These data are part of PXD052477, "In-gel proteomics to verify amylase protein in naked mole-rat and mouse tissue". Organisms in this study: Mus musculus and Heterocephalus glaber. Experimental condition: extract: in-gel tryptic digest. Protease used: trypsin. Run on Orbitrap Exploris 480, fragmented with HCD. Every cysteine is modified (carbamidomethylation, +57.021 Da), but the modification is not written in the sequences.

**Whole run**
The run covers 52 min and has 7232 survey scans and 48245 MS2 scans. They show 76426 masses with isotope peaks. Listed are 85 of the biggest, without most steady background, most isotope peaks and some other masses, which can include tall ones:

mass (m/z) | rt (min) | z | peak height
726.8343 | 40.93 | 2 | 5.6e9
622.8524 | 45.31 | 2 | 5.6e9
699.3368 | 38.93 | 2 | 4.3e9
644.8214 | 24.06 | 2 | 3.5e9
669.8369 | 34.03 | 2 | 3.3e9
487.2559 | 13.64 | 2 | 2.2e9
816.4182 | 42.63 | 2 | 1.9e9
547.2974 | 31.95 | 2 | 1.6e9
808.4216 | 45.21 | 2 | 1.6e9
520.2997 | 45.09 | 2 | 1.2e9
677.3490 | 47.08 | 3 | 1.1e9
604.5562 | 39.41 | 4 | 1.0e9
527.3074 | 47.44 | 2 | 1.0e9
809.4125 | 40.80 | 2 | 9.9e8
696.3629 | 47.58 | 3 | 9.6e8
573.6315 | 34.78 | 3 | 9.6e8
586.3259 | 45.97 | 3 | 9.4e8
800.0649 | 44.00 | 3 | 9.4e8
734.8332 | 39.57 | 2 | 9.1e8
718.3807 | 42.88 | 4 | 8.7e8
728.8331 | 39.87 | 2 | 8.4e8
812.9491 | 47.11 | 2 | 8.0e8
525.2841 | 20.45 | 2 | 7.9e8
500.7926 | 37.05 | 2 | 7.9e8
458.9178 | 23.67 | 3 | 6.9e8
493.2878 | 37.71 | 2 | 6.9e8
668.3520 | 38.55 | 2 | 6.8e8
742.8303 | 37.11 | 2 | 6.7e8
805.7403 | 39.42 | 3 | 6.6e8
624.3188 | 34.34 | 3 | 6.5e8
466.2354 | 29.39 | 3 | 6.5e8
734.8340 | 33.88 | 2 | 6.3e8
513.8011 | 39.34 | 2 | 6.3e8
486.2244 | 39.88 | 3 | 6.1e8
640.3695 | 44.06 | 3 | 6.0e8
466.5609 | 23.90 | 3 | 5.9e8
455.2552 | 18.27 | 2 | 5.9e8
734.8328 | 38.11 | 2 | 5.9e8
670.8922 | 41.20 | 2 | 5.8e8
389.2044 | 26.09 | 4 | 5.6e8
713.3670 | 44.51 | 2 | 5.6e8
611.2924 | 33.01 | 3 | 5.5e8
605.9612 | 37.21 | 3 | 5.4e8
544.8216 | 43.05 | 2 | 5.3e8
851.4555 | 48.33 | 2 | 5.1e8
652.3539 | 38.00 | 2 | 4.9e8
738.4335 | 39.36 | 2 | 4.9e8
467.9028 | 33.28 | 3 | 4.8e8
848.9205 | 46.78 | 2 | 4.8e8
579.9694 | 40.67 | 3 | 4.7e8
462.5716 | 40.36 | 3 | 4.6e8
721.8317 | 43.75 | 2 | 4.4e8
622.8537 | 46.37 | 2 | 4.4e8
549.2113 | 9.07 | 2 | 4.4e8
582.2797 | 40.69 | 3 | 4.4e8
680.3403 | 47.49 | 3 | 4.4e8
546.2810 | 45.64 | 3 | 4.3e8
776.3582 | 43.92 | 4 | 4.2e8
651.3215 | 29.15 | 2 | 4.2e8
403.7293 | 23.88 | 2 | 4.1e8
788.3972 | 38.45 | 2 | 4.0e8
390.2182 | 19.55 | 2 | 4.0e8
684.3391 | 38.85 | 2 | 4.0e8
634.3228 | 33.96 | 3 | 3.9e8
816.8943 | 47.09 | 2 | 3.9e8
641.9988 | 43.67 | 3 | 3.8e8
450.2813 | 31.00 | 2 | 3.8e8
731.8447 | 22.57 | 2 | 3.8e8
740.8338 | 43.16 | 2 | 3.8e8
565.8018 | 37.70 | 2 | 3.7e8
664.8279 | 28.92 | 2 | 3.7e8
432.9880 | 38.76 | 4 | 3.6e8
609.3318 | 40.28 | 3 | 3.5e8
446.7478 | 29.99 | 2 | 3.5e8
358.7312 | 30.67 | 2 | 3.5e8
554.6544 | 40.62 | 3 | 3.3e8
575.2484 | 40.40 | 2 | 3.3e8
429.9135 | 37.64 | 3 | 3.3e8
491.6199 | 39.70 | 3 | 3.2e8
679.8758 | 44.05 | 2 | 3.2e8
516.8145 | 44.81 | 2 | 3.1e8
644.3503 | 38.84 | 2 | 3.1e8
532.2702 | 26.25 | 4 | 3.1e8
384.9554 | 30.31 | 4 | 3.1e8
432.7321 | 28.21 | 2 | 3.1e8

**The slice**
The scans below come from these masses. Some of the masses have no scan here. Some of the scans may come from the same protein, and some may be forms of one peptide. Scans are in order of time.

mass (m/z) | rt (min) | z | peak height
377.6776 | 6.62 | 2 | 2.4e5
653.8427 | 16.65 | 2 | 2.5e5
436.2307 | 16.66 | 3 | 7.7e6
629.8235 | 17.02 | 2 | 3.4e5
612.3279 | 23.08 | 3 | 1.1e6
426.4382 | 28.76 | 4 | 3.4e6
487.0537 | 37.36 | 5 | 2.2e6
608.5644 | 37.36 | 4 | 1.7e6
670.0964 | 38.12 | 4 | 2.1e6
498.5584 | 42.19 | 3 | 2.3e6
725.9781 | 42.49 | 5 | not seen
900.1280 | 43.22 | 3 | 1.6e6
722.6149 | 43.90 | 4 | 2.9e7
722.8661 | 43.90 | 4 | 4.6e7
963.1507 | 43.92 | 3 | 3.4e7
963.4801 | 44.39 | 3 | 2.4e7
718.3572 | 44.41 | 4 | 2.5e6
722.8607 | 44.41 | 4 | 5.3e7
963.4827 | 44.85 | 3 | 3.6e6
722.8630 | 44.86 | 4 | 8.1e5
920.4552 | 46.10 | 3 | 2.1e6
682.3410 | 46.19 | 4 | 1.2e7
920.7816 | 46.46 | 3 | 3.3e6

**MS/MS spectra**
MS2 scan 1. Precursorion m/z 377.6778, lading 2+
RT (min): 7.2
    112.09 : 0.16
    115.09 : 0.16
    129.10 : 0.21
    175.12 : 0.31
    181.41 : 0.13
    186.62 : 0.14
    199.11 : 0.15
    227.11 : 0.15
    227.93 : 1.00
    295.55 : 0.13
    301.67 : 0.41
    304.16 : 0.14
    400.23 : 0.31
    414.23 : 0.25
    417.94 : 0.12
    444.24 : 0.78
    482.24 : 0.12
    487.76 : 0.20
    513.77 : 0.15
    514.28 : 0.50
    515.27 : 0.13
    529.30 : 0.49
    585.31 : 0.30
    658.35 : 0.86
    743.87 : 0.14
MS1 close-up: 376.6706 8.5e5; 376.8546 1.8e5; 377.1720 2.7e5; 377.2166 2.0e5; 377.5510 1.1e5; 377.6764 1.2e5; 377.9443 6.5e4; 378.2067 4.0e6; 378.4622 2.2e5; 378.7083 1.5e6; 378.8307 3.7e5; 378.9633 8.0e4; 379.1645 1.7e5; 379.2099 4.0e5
Matched peaks: no ion series assigned
Best candidate: unknown

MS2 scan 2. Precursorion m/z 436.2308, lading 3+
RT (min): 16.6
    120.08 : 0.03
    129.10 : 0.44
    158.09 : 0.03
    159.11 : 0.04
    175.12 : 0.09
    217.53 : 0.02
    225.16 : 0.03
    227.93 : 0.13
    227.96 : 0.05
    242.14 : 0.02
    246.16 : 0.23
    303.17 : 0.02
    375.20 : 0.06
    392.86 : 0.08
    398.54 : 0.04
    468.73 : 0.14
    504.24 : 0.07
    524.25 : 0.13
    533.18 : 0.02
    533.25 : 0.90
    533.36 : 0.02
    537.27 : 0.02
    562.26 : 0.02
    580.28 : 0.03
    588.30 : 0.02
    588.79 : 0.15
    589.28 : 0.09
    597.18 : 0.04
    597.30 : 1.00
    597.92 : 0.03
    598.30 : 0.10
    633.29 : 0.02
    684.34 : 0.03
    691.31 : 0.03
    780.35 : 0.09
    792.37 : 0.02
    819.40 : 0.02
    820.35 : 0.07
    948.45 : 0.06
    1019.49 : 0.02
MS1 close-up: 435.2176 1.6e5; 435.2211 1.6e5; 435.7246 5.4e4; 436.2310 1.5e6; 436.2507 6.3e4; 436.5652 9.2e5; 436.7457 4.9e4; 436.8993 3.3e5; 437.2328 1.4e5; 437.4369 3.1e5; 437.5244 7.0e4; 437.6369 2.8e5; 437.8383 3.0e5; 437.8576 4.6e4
Matched peaks: {"120.08": "Imm-F", "158.09": "y1-NH3", "175.12": "y1", "225.16": "b2-NH3", "246.16": "y2", "375.20": "y3", "398.54": "y9+++", "468.73": "y7++", "504.24": "y4", "524.25": "y8-H2O++", "533.25": "y8++", "562.26": "int ERFE", "588.30": "y9-H2O++", "588.79": "y9-NH3++", "597.30": "y9++", "633.29": "y5", "780.35": "y6"}
Best candidate: LKERFEEEAR
Probability: 99%

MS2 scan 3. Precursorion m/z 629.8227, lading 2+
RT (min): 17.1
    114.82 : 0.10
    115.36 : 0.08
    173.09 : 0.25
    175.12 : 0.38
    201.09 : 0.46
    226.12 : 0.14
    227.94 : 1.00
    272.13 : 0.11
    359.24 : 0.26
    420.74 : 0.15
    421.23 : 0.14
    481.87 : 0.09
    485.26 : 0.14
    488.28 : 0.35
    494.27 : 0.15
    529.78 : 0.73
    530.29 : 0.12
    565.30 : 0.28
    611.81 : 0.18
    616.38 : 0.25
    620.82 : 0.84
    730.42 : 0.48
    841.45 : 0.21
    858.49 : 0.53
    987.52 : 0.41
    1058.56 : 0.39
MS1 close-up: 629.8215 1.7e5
Matched peaks: {"173.09": "a2", "175.12": "y1", "201.09": "b2", "272.13": "b3", "359.24": "y3", "420.74": "y7-H2O++", "421.23": "y7-NH3++", "485.26": "y8-H2O++", "488.28": "y4", "494.27": "y8++", "529.78": "y9++", "565.30": "y10++", "616.38": "y5", "620.82": "prec-H2O++", "730.42": "y6", "841.45": "y7-NH3", "858.49": "y7", "987.52": "y8", "1058.56": "y9"}
Best candidate: EAAEQNKEAIR
Probability: 99%

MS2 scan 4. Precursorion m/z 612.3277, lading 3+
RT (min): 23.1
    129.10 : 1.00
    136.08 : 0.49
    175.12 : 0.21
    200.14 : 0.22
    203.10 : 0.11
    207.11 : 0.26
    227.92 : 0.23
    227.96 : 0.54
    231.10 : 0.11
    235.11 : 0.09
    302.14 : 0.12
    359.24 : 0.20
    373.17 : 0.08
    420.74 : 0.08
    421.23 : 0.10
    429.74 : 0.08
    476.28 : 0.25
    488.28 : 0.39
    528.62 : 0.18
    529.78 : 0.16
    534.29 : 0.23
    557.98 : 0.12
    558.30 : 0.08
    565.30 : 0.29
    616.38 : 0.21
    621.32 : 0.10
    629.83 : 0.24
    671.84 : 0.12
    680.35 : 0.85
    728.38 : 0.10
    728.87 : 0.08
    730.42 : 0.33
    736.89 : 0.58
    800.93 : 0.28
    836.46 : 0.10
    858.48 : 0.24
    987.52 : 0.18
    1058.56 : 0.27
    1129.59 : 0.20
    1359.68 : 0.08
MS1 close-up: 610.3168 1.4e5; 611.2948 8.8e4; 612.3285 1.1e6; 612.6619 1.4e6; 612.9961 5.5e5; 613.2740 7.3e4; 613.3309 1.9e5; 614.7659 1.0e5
Compared with scan 3, this peptide measures about 576.33 Da heavier. Shared peaks include scan 3's y4, y5, y6, y7, y8, y9, y9++ and y10++.
Matched peaks: {"136.08": "Imm-Y", "175.12": "y1", "200.14": "int AK", "203.10": "int TE-CO", "207.11": "a2", "231.10": "int TE", "235.11": "b2", "302.14": "int TEA", "359.24": "y3", "373.17": "int TEAA", "420.74": "y7-H2O++", "421.23": "y7-NH3++", "429.74": "y7++", "476.28": "b4", "488.28": "y4", "529.78": "y9++", "534.29": "y14+++", "565.30": "y10++", "616.38": "y5", "629.83": "y11++", "671.84": "y12-NH3++", "680.35": "y12++", "728.38": "y13-NH3++", "730.42": "y6", "736.89": "y13++", "800.93": "y14++", "836.46": "y15++", "858.48": "y7", "987.52": "y8", "1058.56": "y9", "1129.59": "y10", "1359.68": "y12"}
Best candidate: YAKLTEAAEQNKEAIR
Probability: 99%

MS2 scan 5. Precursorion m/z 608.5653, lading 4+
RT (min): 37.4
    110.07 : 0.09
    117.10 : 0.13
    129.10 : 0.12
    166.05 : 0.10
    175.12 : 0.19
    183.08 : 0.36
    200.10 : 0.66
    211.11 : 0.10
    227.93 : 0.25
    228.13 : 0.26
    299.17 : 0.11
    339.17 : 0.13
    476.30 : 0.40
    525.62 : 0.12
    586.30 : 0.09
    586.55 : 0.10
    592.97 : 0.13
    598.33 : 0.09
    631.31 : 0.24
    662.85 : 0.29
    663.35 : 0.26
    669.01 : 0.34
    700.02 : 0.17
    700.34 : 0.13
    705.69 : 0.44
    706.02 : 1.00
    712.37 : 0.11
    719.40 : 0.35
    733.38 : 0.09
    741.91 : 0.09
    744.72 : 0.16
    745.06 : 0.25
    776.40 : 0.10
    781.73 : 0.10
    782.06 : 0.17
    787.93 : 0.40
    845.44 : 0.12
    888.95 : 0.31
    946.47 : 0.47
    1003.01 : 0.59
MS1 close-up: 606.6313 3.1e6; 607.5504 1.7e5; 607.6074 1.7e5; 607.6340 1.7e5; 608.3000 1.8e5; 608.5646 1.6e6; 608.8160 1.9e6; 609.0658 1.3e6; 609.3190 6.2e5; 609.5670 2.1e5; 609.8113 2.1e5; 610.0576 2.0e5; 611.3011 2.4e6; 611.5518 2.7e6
Matched peaks: {"110.07": "Imm-H", "175.12": "y1", "183.08": "b2-NH3", "200.10": "b2", "228.13": "int QV", "299.17": "b3", "476.30": "y7++", "525.62": "y12+++", "592.97": "y14+++", "598.33": "y9++", "631.31": "y15+++", "662.85": "y10++", "669.01": "y16+++", "719.40": "y11++", "744.72": "y18+++", "745.06": "y18+++ isotope", "787.93": "y12++", "845.44": "y13++", "888.95": "y14++", "946.47": "y15++", "1003.01": "y16++"}
Best candidate: AQVQLDSDHLEEDIHRLKER
Probability: 99%

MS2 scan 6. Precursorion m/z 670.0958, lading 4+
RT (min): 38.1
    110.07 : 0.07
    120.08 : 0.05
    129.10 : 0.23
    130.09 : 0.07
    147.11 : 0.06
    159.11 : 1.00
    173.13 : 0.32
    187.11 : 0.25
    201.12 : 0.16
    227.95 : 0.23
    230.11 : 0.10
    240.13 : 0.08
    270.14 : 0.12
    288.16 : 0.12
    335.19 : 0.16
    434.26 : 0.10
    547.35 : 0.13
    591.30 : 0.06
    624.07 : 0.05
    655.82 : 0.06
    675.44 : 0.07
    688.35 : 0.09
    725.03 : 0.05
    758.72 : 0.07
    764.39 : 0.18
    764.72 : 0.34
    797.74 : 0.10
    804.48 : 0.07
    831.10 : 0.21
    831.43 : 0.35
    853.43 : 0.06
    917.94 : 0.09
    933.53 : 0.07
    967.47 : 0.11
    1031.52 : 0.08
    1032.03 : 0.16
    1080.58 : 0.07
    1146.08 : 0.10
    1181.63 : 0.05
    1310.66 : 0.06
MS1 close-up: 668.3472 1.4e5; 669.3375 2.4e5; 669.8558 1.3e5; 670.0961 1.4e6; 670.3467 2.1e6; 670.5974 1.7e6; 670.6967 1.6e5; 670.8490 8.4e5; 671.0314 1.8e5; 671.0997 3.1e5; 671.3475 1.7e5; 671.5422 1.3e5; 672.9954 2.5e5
Matched peaks: {"110.07": "Imm-H", "120.08": "Imm-F", "129.10": "y1-H2O", "130.09": "y1-NH3", "147.11": "y1", "159.11": "a2", "173.13": "int VT-CO", "187.11": "b2", "201.12": "int VT", "230.11": "int TQ", "270.14": "b3-H2O", "288.16": "b3", "335.19": "y3", "434.26": "y4", "547.35": "y5", "675.44": "y6", "764.39": "y19+++", "764.72": "y19+++ isotope", "804.48": "y7", "831.10": "y21+++", "853.43": "y14++", "917.94": "y15++", "933.53": "y8", "967.47": "y16++", "1031.52": "y17++", "1032.03": "y17++ isotope", "1080.58": "y9", "1146.08": "y19++", "1181.63": "y10", "1310.66": "y11"}
Best candidate: SVTVTQKVEEHEETFEEKLVSTK
Probability: 99%

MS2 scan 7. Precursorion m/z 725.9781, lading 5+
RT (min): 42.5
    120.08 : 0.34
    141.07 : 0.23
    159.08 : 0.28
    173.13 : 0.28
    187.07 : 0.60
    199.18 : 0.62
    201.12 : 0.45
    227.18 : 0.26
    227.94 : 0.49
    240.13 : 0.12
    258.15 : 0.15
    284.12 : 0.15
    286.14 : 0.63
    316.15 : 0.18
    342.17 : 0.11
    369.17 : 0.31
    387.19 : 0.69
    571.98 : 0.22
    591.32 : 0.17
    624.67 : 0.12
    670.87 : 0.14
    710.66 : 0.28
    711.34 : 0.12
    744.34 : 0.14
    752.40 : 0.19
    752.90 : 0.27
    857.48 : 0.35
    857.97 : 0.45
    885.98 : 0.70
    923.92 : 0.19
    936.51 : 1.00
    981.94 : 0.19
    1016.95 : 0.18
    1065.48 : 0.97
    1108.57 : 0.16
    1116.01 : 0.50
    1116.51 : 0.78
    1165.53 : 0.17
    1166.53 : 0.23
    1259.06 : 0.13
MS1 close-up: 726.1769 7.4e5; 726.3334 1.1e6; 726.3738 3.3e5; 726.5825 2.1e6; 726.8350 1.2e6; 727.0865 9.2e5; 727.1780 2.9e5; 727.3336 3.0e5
Matched peaks: {"120.08": "Imm-F", "199.18": "a2", "227.18": "b2", "240.13": "int GSI-H2O", "258.15": "int GSI", "571.98": "y15+++", "624.67": "y17+++", "670.87": "y12++", "752.40": "y13++", "752.90": "y13++ isotope", "857.48": "y15++", "857.97": "y15++ isotope", "885.98": "y16++", "936.51": "y17++"}
Best candidate: LLEGEETRFSTFSGSITGPLYTHRQPSVTISSK
Probability: 30%
Other candidates: LLEGEETRFSTFSGSITGPIYTHRQPSVTISSK (confidence 30%)

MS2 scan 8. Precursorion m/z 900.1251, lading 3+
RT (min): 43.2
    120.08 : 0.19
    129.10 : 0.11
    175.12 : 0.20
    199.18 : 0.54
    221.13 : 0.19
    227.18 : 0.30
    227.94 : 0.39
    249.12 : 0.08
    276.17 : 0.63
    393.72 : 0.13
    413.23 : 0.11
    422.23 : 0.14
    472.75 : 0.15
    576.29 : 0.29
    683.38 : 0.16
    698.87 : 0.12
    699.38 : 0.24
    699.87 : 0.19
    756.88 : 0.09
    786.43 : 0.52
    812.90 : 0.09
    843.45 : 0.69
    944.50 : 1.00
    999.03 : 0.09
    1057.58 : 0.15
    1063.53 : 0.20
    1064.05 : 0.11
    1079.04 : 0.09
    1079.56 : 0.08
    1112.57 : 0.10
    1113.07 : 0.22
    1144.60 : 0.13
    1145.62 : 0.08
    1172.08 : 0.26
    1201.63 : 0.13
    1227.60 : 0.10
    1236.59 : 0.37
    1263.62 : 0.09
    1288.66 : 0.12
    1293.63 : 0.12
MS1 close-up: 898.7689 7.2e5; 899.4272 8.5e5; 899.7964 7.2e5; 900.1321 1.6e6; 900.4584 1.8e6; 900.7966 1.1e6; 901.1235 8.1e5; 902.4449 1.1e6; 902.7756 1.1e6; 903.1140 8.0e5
Matched peaks: {"120.08": "Imm-F", "175.12": "y1", "199.18": "a2", "221.13": "int TF-CO", "227.18": "b2", "249.12": "int TF", "393.72": "y6++", "413.23": "y3", "422.23": "y7++", "472.75": "y8++", "576.29": "y4", "786.43": "y6", "843.45": "y7", "944.50": "y8", "1057.58": "y9", "1079.04": "y19++", "1144.60": "y10", "1172.08": "y21++", "1201.63": "y11", "1227.60": "y22-H2O++", "1236.59": "y22++", "1263.62": "b11", "1288.66": "y12"}
Best candidate: LLEGEETRFSTFSGSITGPLYTHR
Probability: 50%
Other candidates: LLEGEETRFSTFSGSITGPIYTHR (confidence 50%)

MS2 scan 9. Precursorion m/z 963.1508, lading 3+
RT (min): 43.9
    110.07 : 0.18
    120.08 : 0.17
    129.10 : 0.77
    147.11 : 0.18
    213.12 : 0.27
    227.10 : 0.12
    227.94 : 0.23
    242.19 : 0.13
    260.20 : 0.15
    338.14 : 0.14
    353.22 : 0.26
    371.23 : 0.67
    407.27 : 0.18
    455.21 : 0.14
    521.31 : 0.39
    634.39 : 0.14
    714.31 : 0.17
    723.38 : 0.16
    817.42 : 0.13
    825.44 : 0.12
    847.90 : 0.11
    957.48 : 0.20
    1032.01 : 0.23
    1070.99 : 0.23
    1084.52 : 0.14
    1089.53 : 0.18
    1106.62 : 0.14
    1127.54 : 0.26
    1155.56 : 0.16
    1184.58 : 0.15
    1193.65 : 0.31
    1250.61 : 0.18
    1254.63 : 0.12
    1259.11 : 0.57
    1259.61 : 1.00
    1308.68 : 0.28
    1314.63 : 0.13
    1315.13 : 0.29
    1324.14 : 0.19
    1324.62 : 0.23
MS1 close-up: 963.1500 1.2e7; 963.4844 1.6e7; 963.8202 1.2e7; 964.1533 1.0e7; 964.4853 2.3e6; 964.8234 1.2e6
Matched peaks: {"110.07": "Imm-H", "120.08": "Imm-F", "129.10": "y1-H2O", "147.11": "y1", "227.10": "int EP", "242.19": "b2", "260.20": "y2", "353.22": "b3-H2O", "371.23": "b3", "407.27": "y3", "455.21": "int PELD", "521.31": "y4", "634.39": "y5", "723.38": "y13++", "817.42": "y15++", "825.44": "b7", "847.90": "b16++", "957.48": "prec-NH3+++", "1032.01": "y20++", "1070.99": "b21++", "1084.52": "b10", "1089.53": "y21++", "1106.62": "y10", "1127.54": "b22++", "1155.56": "b11", "1193.65": "y11", "1250.61": "y24-NH3++", "1254.63": "b12", "1259.11": "y24++", "1259.61": "y24++ isotope", "1308.68": "y12", "1314.63": "b25++", "1315.13": "y25-NH3++"}
Best candidate: KIEPELDGSDAVTSHDSSTNGLINFIK
Probability: 99%

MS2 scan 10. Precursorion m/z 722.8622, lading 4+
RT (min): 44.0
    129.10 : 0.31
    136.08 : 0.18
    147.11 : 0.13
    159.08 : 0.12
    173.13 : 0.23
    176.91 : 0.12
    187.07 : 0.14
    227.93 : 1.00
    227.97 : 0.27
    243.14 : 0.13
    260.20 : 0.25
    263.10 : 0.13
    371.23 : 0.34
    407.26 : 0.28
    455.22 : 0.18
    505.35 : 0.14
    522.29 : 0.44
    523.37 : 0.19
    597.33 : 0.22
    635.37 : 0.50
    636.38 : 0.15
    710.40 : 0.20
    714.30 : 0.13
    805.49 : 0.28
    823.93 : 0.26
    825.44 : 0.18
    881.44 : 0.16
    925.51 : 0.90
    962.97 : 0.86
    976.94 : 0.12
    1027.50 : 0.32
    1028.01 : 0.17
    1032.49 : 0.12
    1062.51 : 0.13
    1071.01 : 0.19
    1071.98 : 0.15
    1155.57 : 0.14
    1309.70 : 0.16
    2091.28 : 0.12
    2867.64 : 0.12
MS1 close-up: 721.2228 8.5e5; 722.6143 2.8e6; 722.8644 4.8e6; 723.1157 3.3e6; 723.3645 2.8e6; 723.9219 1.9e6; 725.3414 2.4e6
Against scan 9, this peptide measures about 0.99 Da heavier. Shared peaks include scan 9's b3, b7, b11, y1, y2 and y3. Shifted by that mass, divided by the ion's charge: that scan's y4 to 522.29, y5 to 635.37, y20++ to 1032.49.
Matched peaks: {"129.10": "y1-H2O", "147.11": "y1", "260.20": "y2", "371.23": "b3", "407.26": "y3", "455.22": "int PELD", "522.29": "y4", "597.33": "b5", "635.37": "y5", "710.40": "b6", "805.49": "y7", "825.44": "b7", "976.94": "b19-NH3++", "1032.49": "y20++", "1155.57": "b11"}
Best candidate: KIEPELDGSDAVTSHDSSTNGLIN[Deamidated]FIK
Probability: 90%

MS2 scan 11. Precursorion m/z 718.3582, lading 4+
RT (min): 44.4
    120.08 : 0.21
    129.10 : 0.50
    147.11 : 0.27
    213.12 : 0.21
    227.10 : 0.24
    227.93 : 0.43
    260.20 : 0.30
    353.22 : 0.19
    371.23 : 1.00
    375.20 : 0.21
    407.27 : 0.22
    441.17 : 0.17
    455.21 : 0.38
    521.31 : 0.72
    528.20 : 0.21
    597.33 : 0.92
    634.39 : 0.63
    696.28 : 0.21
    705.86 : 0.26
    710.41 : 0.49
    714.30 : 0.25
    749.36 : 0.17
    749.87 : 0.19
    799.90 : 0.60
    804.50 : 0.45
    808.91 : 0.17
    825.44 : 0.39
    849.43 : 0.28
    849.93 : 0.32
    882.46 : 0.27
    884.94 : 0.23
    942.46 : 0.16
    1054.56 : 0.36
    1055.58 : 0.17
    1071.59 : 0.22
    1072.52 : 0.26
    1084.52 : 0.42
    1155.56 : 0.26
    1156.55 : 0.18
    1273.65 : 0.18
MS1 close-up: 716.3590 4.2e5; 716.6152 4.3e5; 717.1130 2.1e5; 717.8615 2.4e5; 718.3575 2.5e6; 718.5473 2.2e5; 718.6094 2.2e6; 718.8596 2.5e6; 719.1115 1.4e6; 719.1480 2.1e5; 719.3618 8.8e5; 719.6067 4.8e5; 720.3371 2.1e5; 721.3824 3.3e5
Compared with scan 9, the neutral mass is about 17.03 Da lighter. Shared peaks include that scan's b7, b10, b11, y1, y2, y3, y4 and y5. Moved by the same mass, divided by the ion's charge: scan 9's y15++ to 808.91.
Matched peaks: {"120.08": "Imm-F", "129.10": "y1-H2O", "147.11": "y1", "227.10": "int EP", "260.20": "y2", "353.22": "b3-H2O", "371.23": "b3", "375.20": "int INF", "407.27": "y3", "441.17": "int TSHD", "455.21": "int PELD", "521.31": "y4", "597.33": "b5", "634.39": "y5", "705.86": "y13-H2O++", "710.41": "b6", "749.87": "y14-NH3++", "799.90": "y15-H2O++", "804.50": "y7", "808.91": "y15++", "825.44": "b7", "849.43": "y16-H2O++", "849.93": "y16-NH3++", "882.46": "b8", "884.94": "y17-H2O++", "942.46": "y18-H2O++", "1071.59": "y10-H2O", "1084.52": "b10", "1155.56": "b11", "1273.65": "y12-H2O"}
Best candidate: KIEPELDGSDAVTSHDSSTN[Ammonia-loss]GLINFIK
Probability: 70%

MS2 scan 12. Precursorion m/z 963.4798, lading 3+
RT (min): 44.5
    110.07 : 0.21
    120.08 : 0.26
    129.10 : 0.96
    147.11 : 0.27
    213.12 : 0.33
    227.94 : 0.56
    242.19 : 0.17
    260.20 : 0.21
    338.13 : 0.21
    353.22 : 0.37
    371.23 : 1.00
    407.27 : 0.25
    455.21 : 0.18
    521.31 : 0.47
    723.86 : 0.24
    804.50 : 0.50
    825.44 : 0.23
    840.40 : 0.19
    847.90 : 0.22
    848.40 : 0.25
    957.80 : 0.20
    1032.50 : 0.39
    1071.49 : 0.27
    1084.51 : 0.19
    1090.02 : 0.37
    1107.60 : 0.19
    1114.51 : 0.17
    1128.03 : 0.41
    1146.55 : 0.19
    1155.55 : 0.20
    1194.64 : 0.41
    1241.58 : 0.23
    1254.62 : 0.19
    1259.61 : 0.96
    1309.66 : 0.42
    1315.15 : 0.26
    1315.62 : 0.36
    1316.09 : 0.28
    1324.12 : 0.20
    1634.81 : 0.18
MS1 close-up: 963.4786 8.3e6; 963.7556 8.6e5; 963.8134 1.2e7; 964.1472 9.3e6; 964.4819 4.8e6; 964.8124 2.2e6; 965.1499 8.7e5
Same neutral mass as scan 10, at another charge. A modification may sit on another residue here, which would move the fragments between the two sites. The peaks in common include scan 10's b3, b7, b11, y1, y2, y3 and y20++.
Matched peaks: {"110.07": "Imm-H", "120.08": "Imm-F", "129.10": "y1-H2O", "147.11": "y1", "242.19": "b2", "260.20": "y2", "353.22": "b3-H2O", "371.23": "b3", "407.27": "y3", "455.21": "int PELD", "521.31": "y4", "723.86": "y13++", "804.50": "y7", "825.44": "b7", "847.90": "b16++", "848.40": "b16++ isotope", "957.80": "prec-NH3+++", "1032.50": "y20++", "1071.49": "b21++", "1084.51": "b10", "1090.02": "y21++", "1107.60": "y10", "1128.03": "b22++", "1146.55": "y22++", "1155.55": "b11", "1194.64": "y11", "1241.58": "b24++", "1254.62": "b12", "1259.61": "y24++", "1309.66": "y12", "1315.62": "y25-NH3++", "1324.12": "y25++", "1634.81": "y15"}
Best candidate: KIEPELDGSDAVTSHDSSTN[Deamidated]GLINFIK
Probability: 95%

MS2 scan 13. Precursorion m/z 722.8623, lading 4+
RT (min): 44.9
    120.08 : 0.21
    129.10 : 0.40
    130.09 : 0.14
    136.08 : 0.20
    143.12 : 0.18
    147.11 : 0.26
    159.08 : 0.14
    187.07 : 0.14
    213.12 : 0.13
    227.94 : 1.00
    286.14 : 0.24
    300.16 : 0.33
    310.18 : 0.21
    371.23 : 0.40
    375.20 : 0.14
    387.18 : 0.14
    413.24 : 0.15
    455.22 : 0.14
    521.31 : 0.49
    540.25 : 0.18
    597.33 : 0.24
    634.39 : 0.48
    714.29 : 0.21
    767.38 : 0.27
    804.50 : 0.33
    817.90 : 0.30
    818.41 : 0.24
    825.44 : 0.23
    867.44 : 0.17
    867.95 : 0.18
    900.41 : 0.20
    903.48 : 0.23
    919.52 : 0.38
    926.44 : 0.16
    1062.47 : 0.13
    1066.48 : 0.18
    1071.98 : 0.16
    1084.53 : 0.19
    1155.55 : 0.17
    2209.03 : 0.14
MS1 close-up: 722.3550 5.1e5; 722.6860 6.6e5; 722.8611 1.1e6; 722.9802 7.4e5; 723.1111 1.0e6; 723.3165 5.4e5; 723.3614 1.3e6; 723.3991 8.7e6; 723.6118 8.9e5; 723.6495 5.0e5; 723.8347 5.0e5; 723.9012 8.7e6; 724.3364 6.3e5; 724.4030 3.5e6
Same precursor as scan 10. A modification may sit on another residue here, which would move the fragments between the two sites. The peaks in common include scan 10's b3, b5, b7 and y1.
Matched peaks: {"120.08": "Imm-F", "129.10": "y1-H2O", "130.09": "y1-NH3", "147.11": "y1", "159.08": "int DA-CO", "187.07": "int DA", "286.14": "int LDG", "371.23": "b3", "375.20": "int INF", "455.22": "int PELD", "521.31": "y4", "597.33": "b5", "634.39": "y5", "767.38": "y14++", "804.50": "y7", "817.90": "y15++", "825.44": "b7", "867.44": "y16++", "919.52": "y8", "1062.47": "b21-H2O++", "1084.53": "b10", "1155.55": "b11"}
Best candidate: KIEPELDGSDAVTSHDSSTN[Deamidated]GLINFIK
Probability: 90%

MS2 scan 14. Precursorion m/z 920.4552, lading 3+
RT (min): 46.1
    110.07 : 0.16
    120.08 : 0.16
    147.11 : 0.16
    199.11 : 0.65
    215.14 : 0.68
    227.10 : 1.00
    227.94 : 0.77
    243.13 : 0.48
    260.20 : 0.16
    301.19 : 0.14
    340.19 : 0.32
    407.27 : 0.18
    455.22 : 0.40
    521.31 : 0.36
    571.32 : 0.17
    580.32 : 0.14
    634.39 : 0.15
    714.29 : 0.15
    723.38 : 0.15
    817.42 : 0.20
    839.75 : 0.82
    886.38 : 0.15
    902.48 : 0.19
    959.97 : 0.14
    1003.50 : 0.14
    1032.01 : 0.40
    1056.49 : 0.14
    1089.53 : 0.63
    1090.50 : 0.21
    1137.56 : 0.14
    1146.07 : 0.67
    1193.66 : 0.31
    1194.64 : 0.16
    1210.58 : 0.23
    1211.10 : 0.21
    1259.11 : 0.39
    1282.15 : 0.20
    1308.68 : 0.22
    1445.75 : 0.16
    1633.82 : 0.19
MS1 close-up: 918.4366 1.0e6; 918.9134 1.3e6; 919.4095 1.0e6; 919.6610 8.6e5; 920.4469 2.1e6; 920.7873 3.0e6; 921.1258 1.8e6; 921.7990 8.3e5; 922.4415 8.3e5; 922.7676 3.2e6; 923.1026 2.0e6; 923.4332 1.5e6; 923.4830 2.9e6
Compared with scan 9, the neutral mass is about 128.09 Da lighter. Recurring here: that scan's y5, y11, y12, y13++, y15++, y20++, y21++ and y24++.
Matched peaks: {"110.07": "Imm-H", "120.08": "Imm-F", "147.11": "y1", "199.11": "int EP-CO", "215.14": "a2", "227.10": "int EP", "243.13": "b2", "260.20": "y2", "340.19": "b3", "407.27": "y3", "455.22": "int PELD", "521.31": "y4", "634.39": "y5", "723.38": "y13++", "817.42": "y15++", "839.75": "y24+++", "902.48": "y17++", "959.97": "y18++", "1003.50": "y19++", "1032.01": "y20++", "1089.53": "y21++", "1137.56": "y22-NH3++", "1146.07": "y22++", "1193.66": "y11", "1210.58": "y23++", "1259.11": "y24++", "1308.68": "y12", "1445.75": "y13", "1633.82": "y15"}
Best candidate: IEPELDGSDAVTSHDSSTNGLINFIK
Probability: 99%

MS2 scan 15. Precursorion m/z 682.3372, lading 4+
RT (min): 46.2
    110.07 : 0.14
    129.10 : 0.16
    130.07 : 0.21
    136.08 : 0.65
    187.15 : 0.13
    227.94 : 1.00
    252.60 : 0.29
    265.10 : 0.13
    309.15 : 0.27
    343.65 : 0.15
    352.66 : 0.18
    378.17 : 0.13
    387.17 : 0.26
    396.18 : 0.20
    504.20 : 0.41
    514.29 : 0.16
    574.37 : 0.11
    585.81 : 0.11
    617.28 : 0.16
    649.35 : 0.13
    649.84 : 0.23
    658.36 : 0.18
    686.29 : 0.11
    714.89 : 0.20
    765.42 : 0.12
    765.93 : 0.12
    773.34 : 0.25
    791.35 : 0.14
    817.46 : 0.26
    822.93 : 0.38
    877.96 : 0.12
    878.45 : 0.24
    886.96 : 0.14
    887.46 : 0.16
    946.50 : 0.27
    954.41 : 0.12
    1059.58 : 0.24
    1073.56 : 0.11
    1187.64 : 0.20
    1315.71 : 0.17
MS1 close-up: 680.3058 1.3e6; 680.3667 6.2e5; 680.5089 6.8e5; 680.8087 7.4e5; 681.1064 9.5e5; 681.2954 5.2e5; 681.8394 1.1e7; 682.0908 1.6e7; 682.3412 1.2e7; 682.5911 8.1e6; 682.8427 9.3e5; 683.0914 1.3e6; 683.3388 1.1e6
Matched peaks: {"110.07": "Imm-H", "129.10": "y1-H2O", "136.08": "Imm-Y", "252.60": "b4++", "309.15": "b5++", "343.65": "b6-H2O++", "352.66": "b6++", "387.17": "b7-H2O++", "396.18": "b7++", "504.20": "b4", "574.37": "y5", "585.81": "y10-NH3++", "617.28": "b5", "649.35": "y11-H2O++", "649.84": "y11-NH3++", "658.36": "y11++", "686.29": "b6-H2O", "714.89": "y12++", "765.42": "y13++", "773.34": "b7-H2O", "791.35": "b7", "817.46": "y7", "822.93": "y14++", "877.96": "y15-H2O++", "878.45": "y15-NH3++", "886.96": "y15++", "887.46": "y15++ isotope", "946.50": "y8", "954.41": "b8", "1059.58": "y9", "1187.64": "y10", "1315.71": "y11"}
Best candidate: HNHDLSSYQDTIQQLENELRGTK
Probability: 99%

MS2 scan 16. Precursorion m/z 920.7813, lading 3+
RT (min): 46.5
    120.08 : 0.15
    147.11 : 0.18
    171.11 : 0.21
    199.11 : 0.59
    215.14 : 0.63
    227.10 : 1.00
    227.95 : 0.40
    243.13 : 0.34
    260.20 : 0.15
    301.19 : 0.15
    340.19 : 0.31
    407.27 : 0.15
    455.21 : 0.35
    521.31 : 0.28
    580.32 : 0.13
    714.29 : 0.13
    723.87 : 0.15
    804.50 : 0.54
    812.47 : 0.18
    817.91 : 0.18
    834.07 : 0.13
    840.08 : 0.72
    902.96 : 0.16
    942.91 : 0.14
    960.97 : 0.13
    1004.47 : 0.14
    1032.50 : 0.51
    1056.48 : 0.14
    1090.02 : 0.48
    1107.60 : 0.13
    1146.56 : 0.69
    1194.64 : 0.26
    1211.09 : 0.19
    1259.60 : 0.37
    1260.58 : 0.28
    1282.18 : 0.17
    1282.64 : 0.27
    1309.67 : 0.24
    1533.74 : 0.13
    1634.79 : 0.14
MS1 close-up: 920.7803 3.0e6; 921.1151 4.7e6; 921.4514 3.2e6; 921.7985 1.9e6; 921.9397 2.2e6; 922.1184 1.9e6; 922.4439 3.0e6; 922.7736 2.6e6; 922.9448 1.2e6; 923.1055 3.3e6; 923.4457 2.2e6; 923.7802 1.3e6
Relative to scan 14, this peptide measures about 0.98 Da heavier. The peaks in common include that scan's b2, b3, y1, y2, y3 and y4. Shifted by that mass, divided by the ion's charge: scan 14's y11 to 1194.64, y12 to 1309.67, y13++ to 723.87, y15 to 1634.79, y15++ to 817.91.
Matched peaks: {"120.08": "Imm-F", "147.11": "y1", "171.11": "int AV", "199.11": "int EP-CO", "215.14": "a2", "227.10": "int EP", "243.13": "b2", "260.20": "y2", "340.19": "b3", "407.27": "y3", "455.21": "int PELD", "521.31": "y4", "723.87": "y13++", "804.50": "y7", "817.91": "y15++", "840.08": "y24+++", "902.96": "y17++", "1032.50": "y20++", "1090.02": "y21++", "1107.60": "y10", "1146.56": "y22++", "1194.64": "y11", "1211.09": "y23++", "1259.60": "y24++", "1309.67": "y12", "1634.79": "y15"}
Best candidate: IEPELDGSDAVTSHDSSTN[Deamidated]GLINFIK
Probability: 95%

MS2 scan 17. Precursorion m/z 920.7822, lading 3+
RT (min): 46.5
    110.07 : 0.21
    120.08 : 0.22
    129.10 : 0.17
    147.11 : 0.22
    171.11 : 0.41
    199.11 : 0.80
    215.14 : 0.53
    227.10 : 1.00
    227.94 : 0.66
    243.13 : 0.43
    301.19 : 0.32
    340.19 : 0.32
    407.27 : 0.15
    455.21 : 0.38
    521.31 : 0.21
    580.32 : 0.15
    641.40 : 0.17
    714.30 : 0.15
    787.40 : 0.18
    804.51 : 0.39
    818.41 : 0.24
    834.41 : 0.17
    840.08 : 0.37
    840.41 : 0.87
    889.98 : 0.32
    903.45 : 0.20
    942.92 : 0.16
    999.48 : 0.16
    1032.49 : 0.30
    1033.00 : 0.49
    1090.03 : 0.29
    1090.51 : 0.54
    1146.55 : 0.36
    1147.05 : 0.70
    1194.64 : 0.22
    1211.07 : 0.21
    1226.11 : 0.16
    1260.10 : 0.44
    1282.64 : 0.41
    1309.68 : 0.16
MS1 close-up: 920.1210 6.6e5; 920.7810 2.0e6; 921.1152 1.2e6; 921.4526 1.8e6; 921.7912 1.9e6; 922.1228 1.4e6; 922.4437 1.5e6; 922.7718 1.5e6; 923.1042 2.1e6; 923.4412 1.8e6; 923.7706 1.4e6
The same precursor as scan 16 and at about the same time. Recurring here: scan 16's y4, y7, y11, y12, y20++, y21++, y22++ and y23++.
Matched peaks: {"110.07": "Imm-H", "120.08": "Imm-F", "129.10": "y1-H2O", "147.11": "y1", "215.14": "a2", "243.13": "b2", "340.19": "b3", "407.27": "y3", "455.21": "int PELD", "521.31": "y4", "804.51": "y7", "1032.49": "y20++", "1033.00": "y20++ isotope", "1090.03": "y21++", "1146.55": "y22++", "1147.05": "y22++ isotope", "1194.64": "y11", "1211.07": "y23++", "1309.68": "y12"}
Best candidate: IEPELDGSDAVTSHDSSTN[Deamidated]GLINFIK
Probability: 85%

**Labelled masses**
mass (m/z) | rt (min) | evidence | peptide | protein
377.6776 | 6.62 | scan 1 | not assigned | -
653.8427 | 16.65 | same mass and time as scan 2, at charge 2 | LKERFEEEAR | Nefm
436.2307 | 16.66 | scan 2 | LKERFEEEAR | Nefm
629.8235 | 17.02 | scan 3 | EAAEQNKEAIR | Nefm
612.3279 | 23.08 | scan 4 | YAKLTEAAEQNKEAIR | Nefm
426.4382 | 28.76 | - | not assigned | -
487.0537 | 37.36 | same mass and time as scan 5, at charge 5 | AQVQLDSDHLEEDIHRLKER | Nefm
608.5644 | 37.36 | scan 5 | AQVQLDSDHLEEDIHRLKER | Nefm
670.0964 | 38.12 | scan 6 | SVTVTQKVEEHEETFEEKLVSTK | Nefm
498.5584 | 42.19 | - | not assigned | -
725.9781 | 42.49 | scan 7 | LLEGEETRFSTFSGSITGPLYTHRQPSVTISSK (only a guess) | Nefm, if the peptide is right
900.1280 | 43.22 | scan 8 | LLEGEETRFSTFSGSITGPLYTHR (I or L uncertain) | Nefm
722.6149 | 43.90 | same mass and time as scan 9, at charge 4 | KIEPELDGSDAVTSHDSSTNGLINFIK | Gpi
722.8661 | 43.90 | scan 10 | KIEPELDGSDAVTSHDSSTNGLIN[Deamidated]FIK | Gpi
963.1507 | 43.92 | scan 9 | KIEPELDGSDAVTSHDSSTNGLINFIK | Gpi
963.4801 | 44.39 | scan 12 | KIEPELDGSDAVTSHDSSTN[Deamidated]GLINFIK | Gpi
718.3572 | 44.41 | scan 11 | KIEPELDGSDAVTSHDSSTN[Ammonia-loss]GLINFIK (uncertain) | Gpi, if the peptide is right
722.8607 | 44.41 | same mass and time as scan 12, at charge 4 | KIEPELDGSDAVTSHDSSTN[Deamidated]GLINFIK | Gpi
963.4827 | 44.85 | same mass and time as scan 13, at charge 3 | KIEPELDGSDAVTSHDSSTN[Deamidated]GLINFIK | Gpi
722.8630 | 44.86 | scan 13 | KIEPELDGSDAVTSHDSSTN[Deamidated]GLINFIK | Gpi
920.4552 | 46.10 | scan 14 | IEPELDGSDAVTSHDSSTNGLINFIK | Gpi
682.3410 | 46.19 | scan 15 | HNHDLSSYQDTIQQLENELRGTK | Nefm
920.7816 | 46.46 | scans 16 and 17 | IEPELDGSDAVTSHDSSTN[Deamidated]GLINFIK | Gpi

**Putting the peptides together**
- Scans 2, 3, 4, 5, 6, 8 and 15: 7 peptides of Neurofilament medium polypeptide (Nefm, P08553, Mus musculus). These scans cover residues 167-192, 294-309, 350-372, 402-425 and 808-830 of its 848 residues. Scan 7 may belong here too.
- Scans 9, 10, 12, 13, 14, 16 and 17: 2 peptides of Glucose-6-phosphate isomerase (Gpi, A0AAX6RH59, Heterocephalus glaber). These scans cover residues 550-576 of its 584 residues. Scan 11 may belong here too.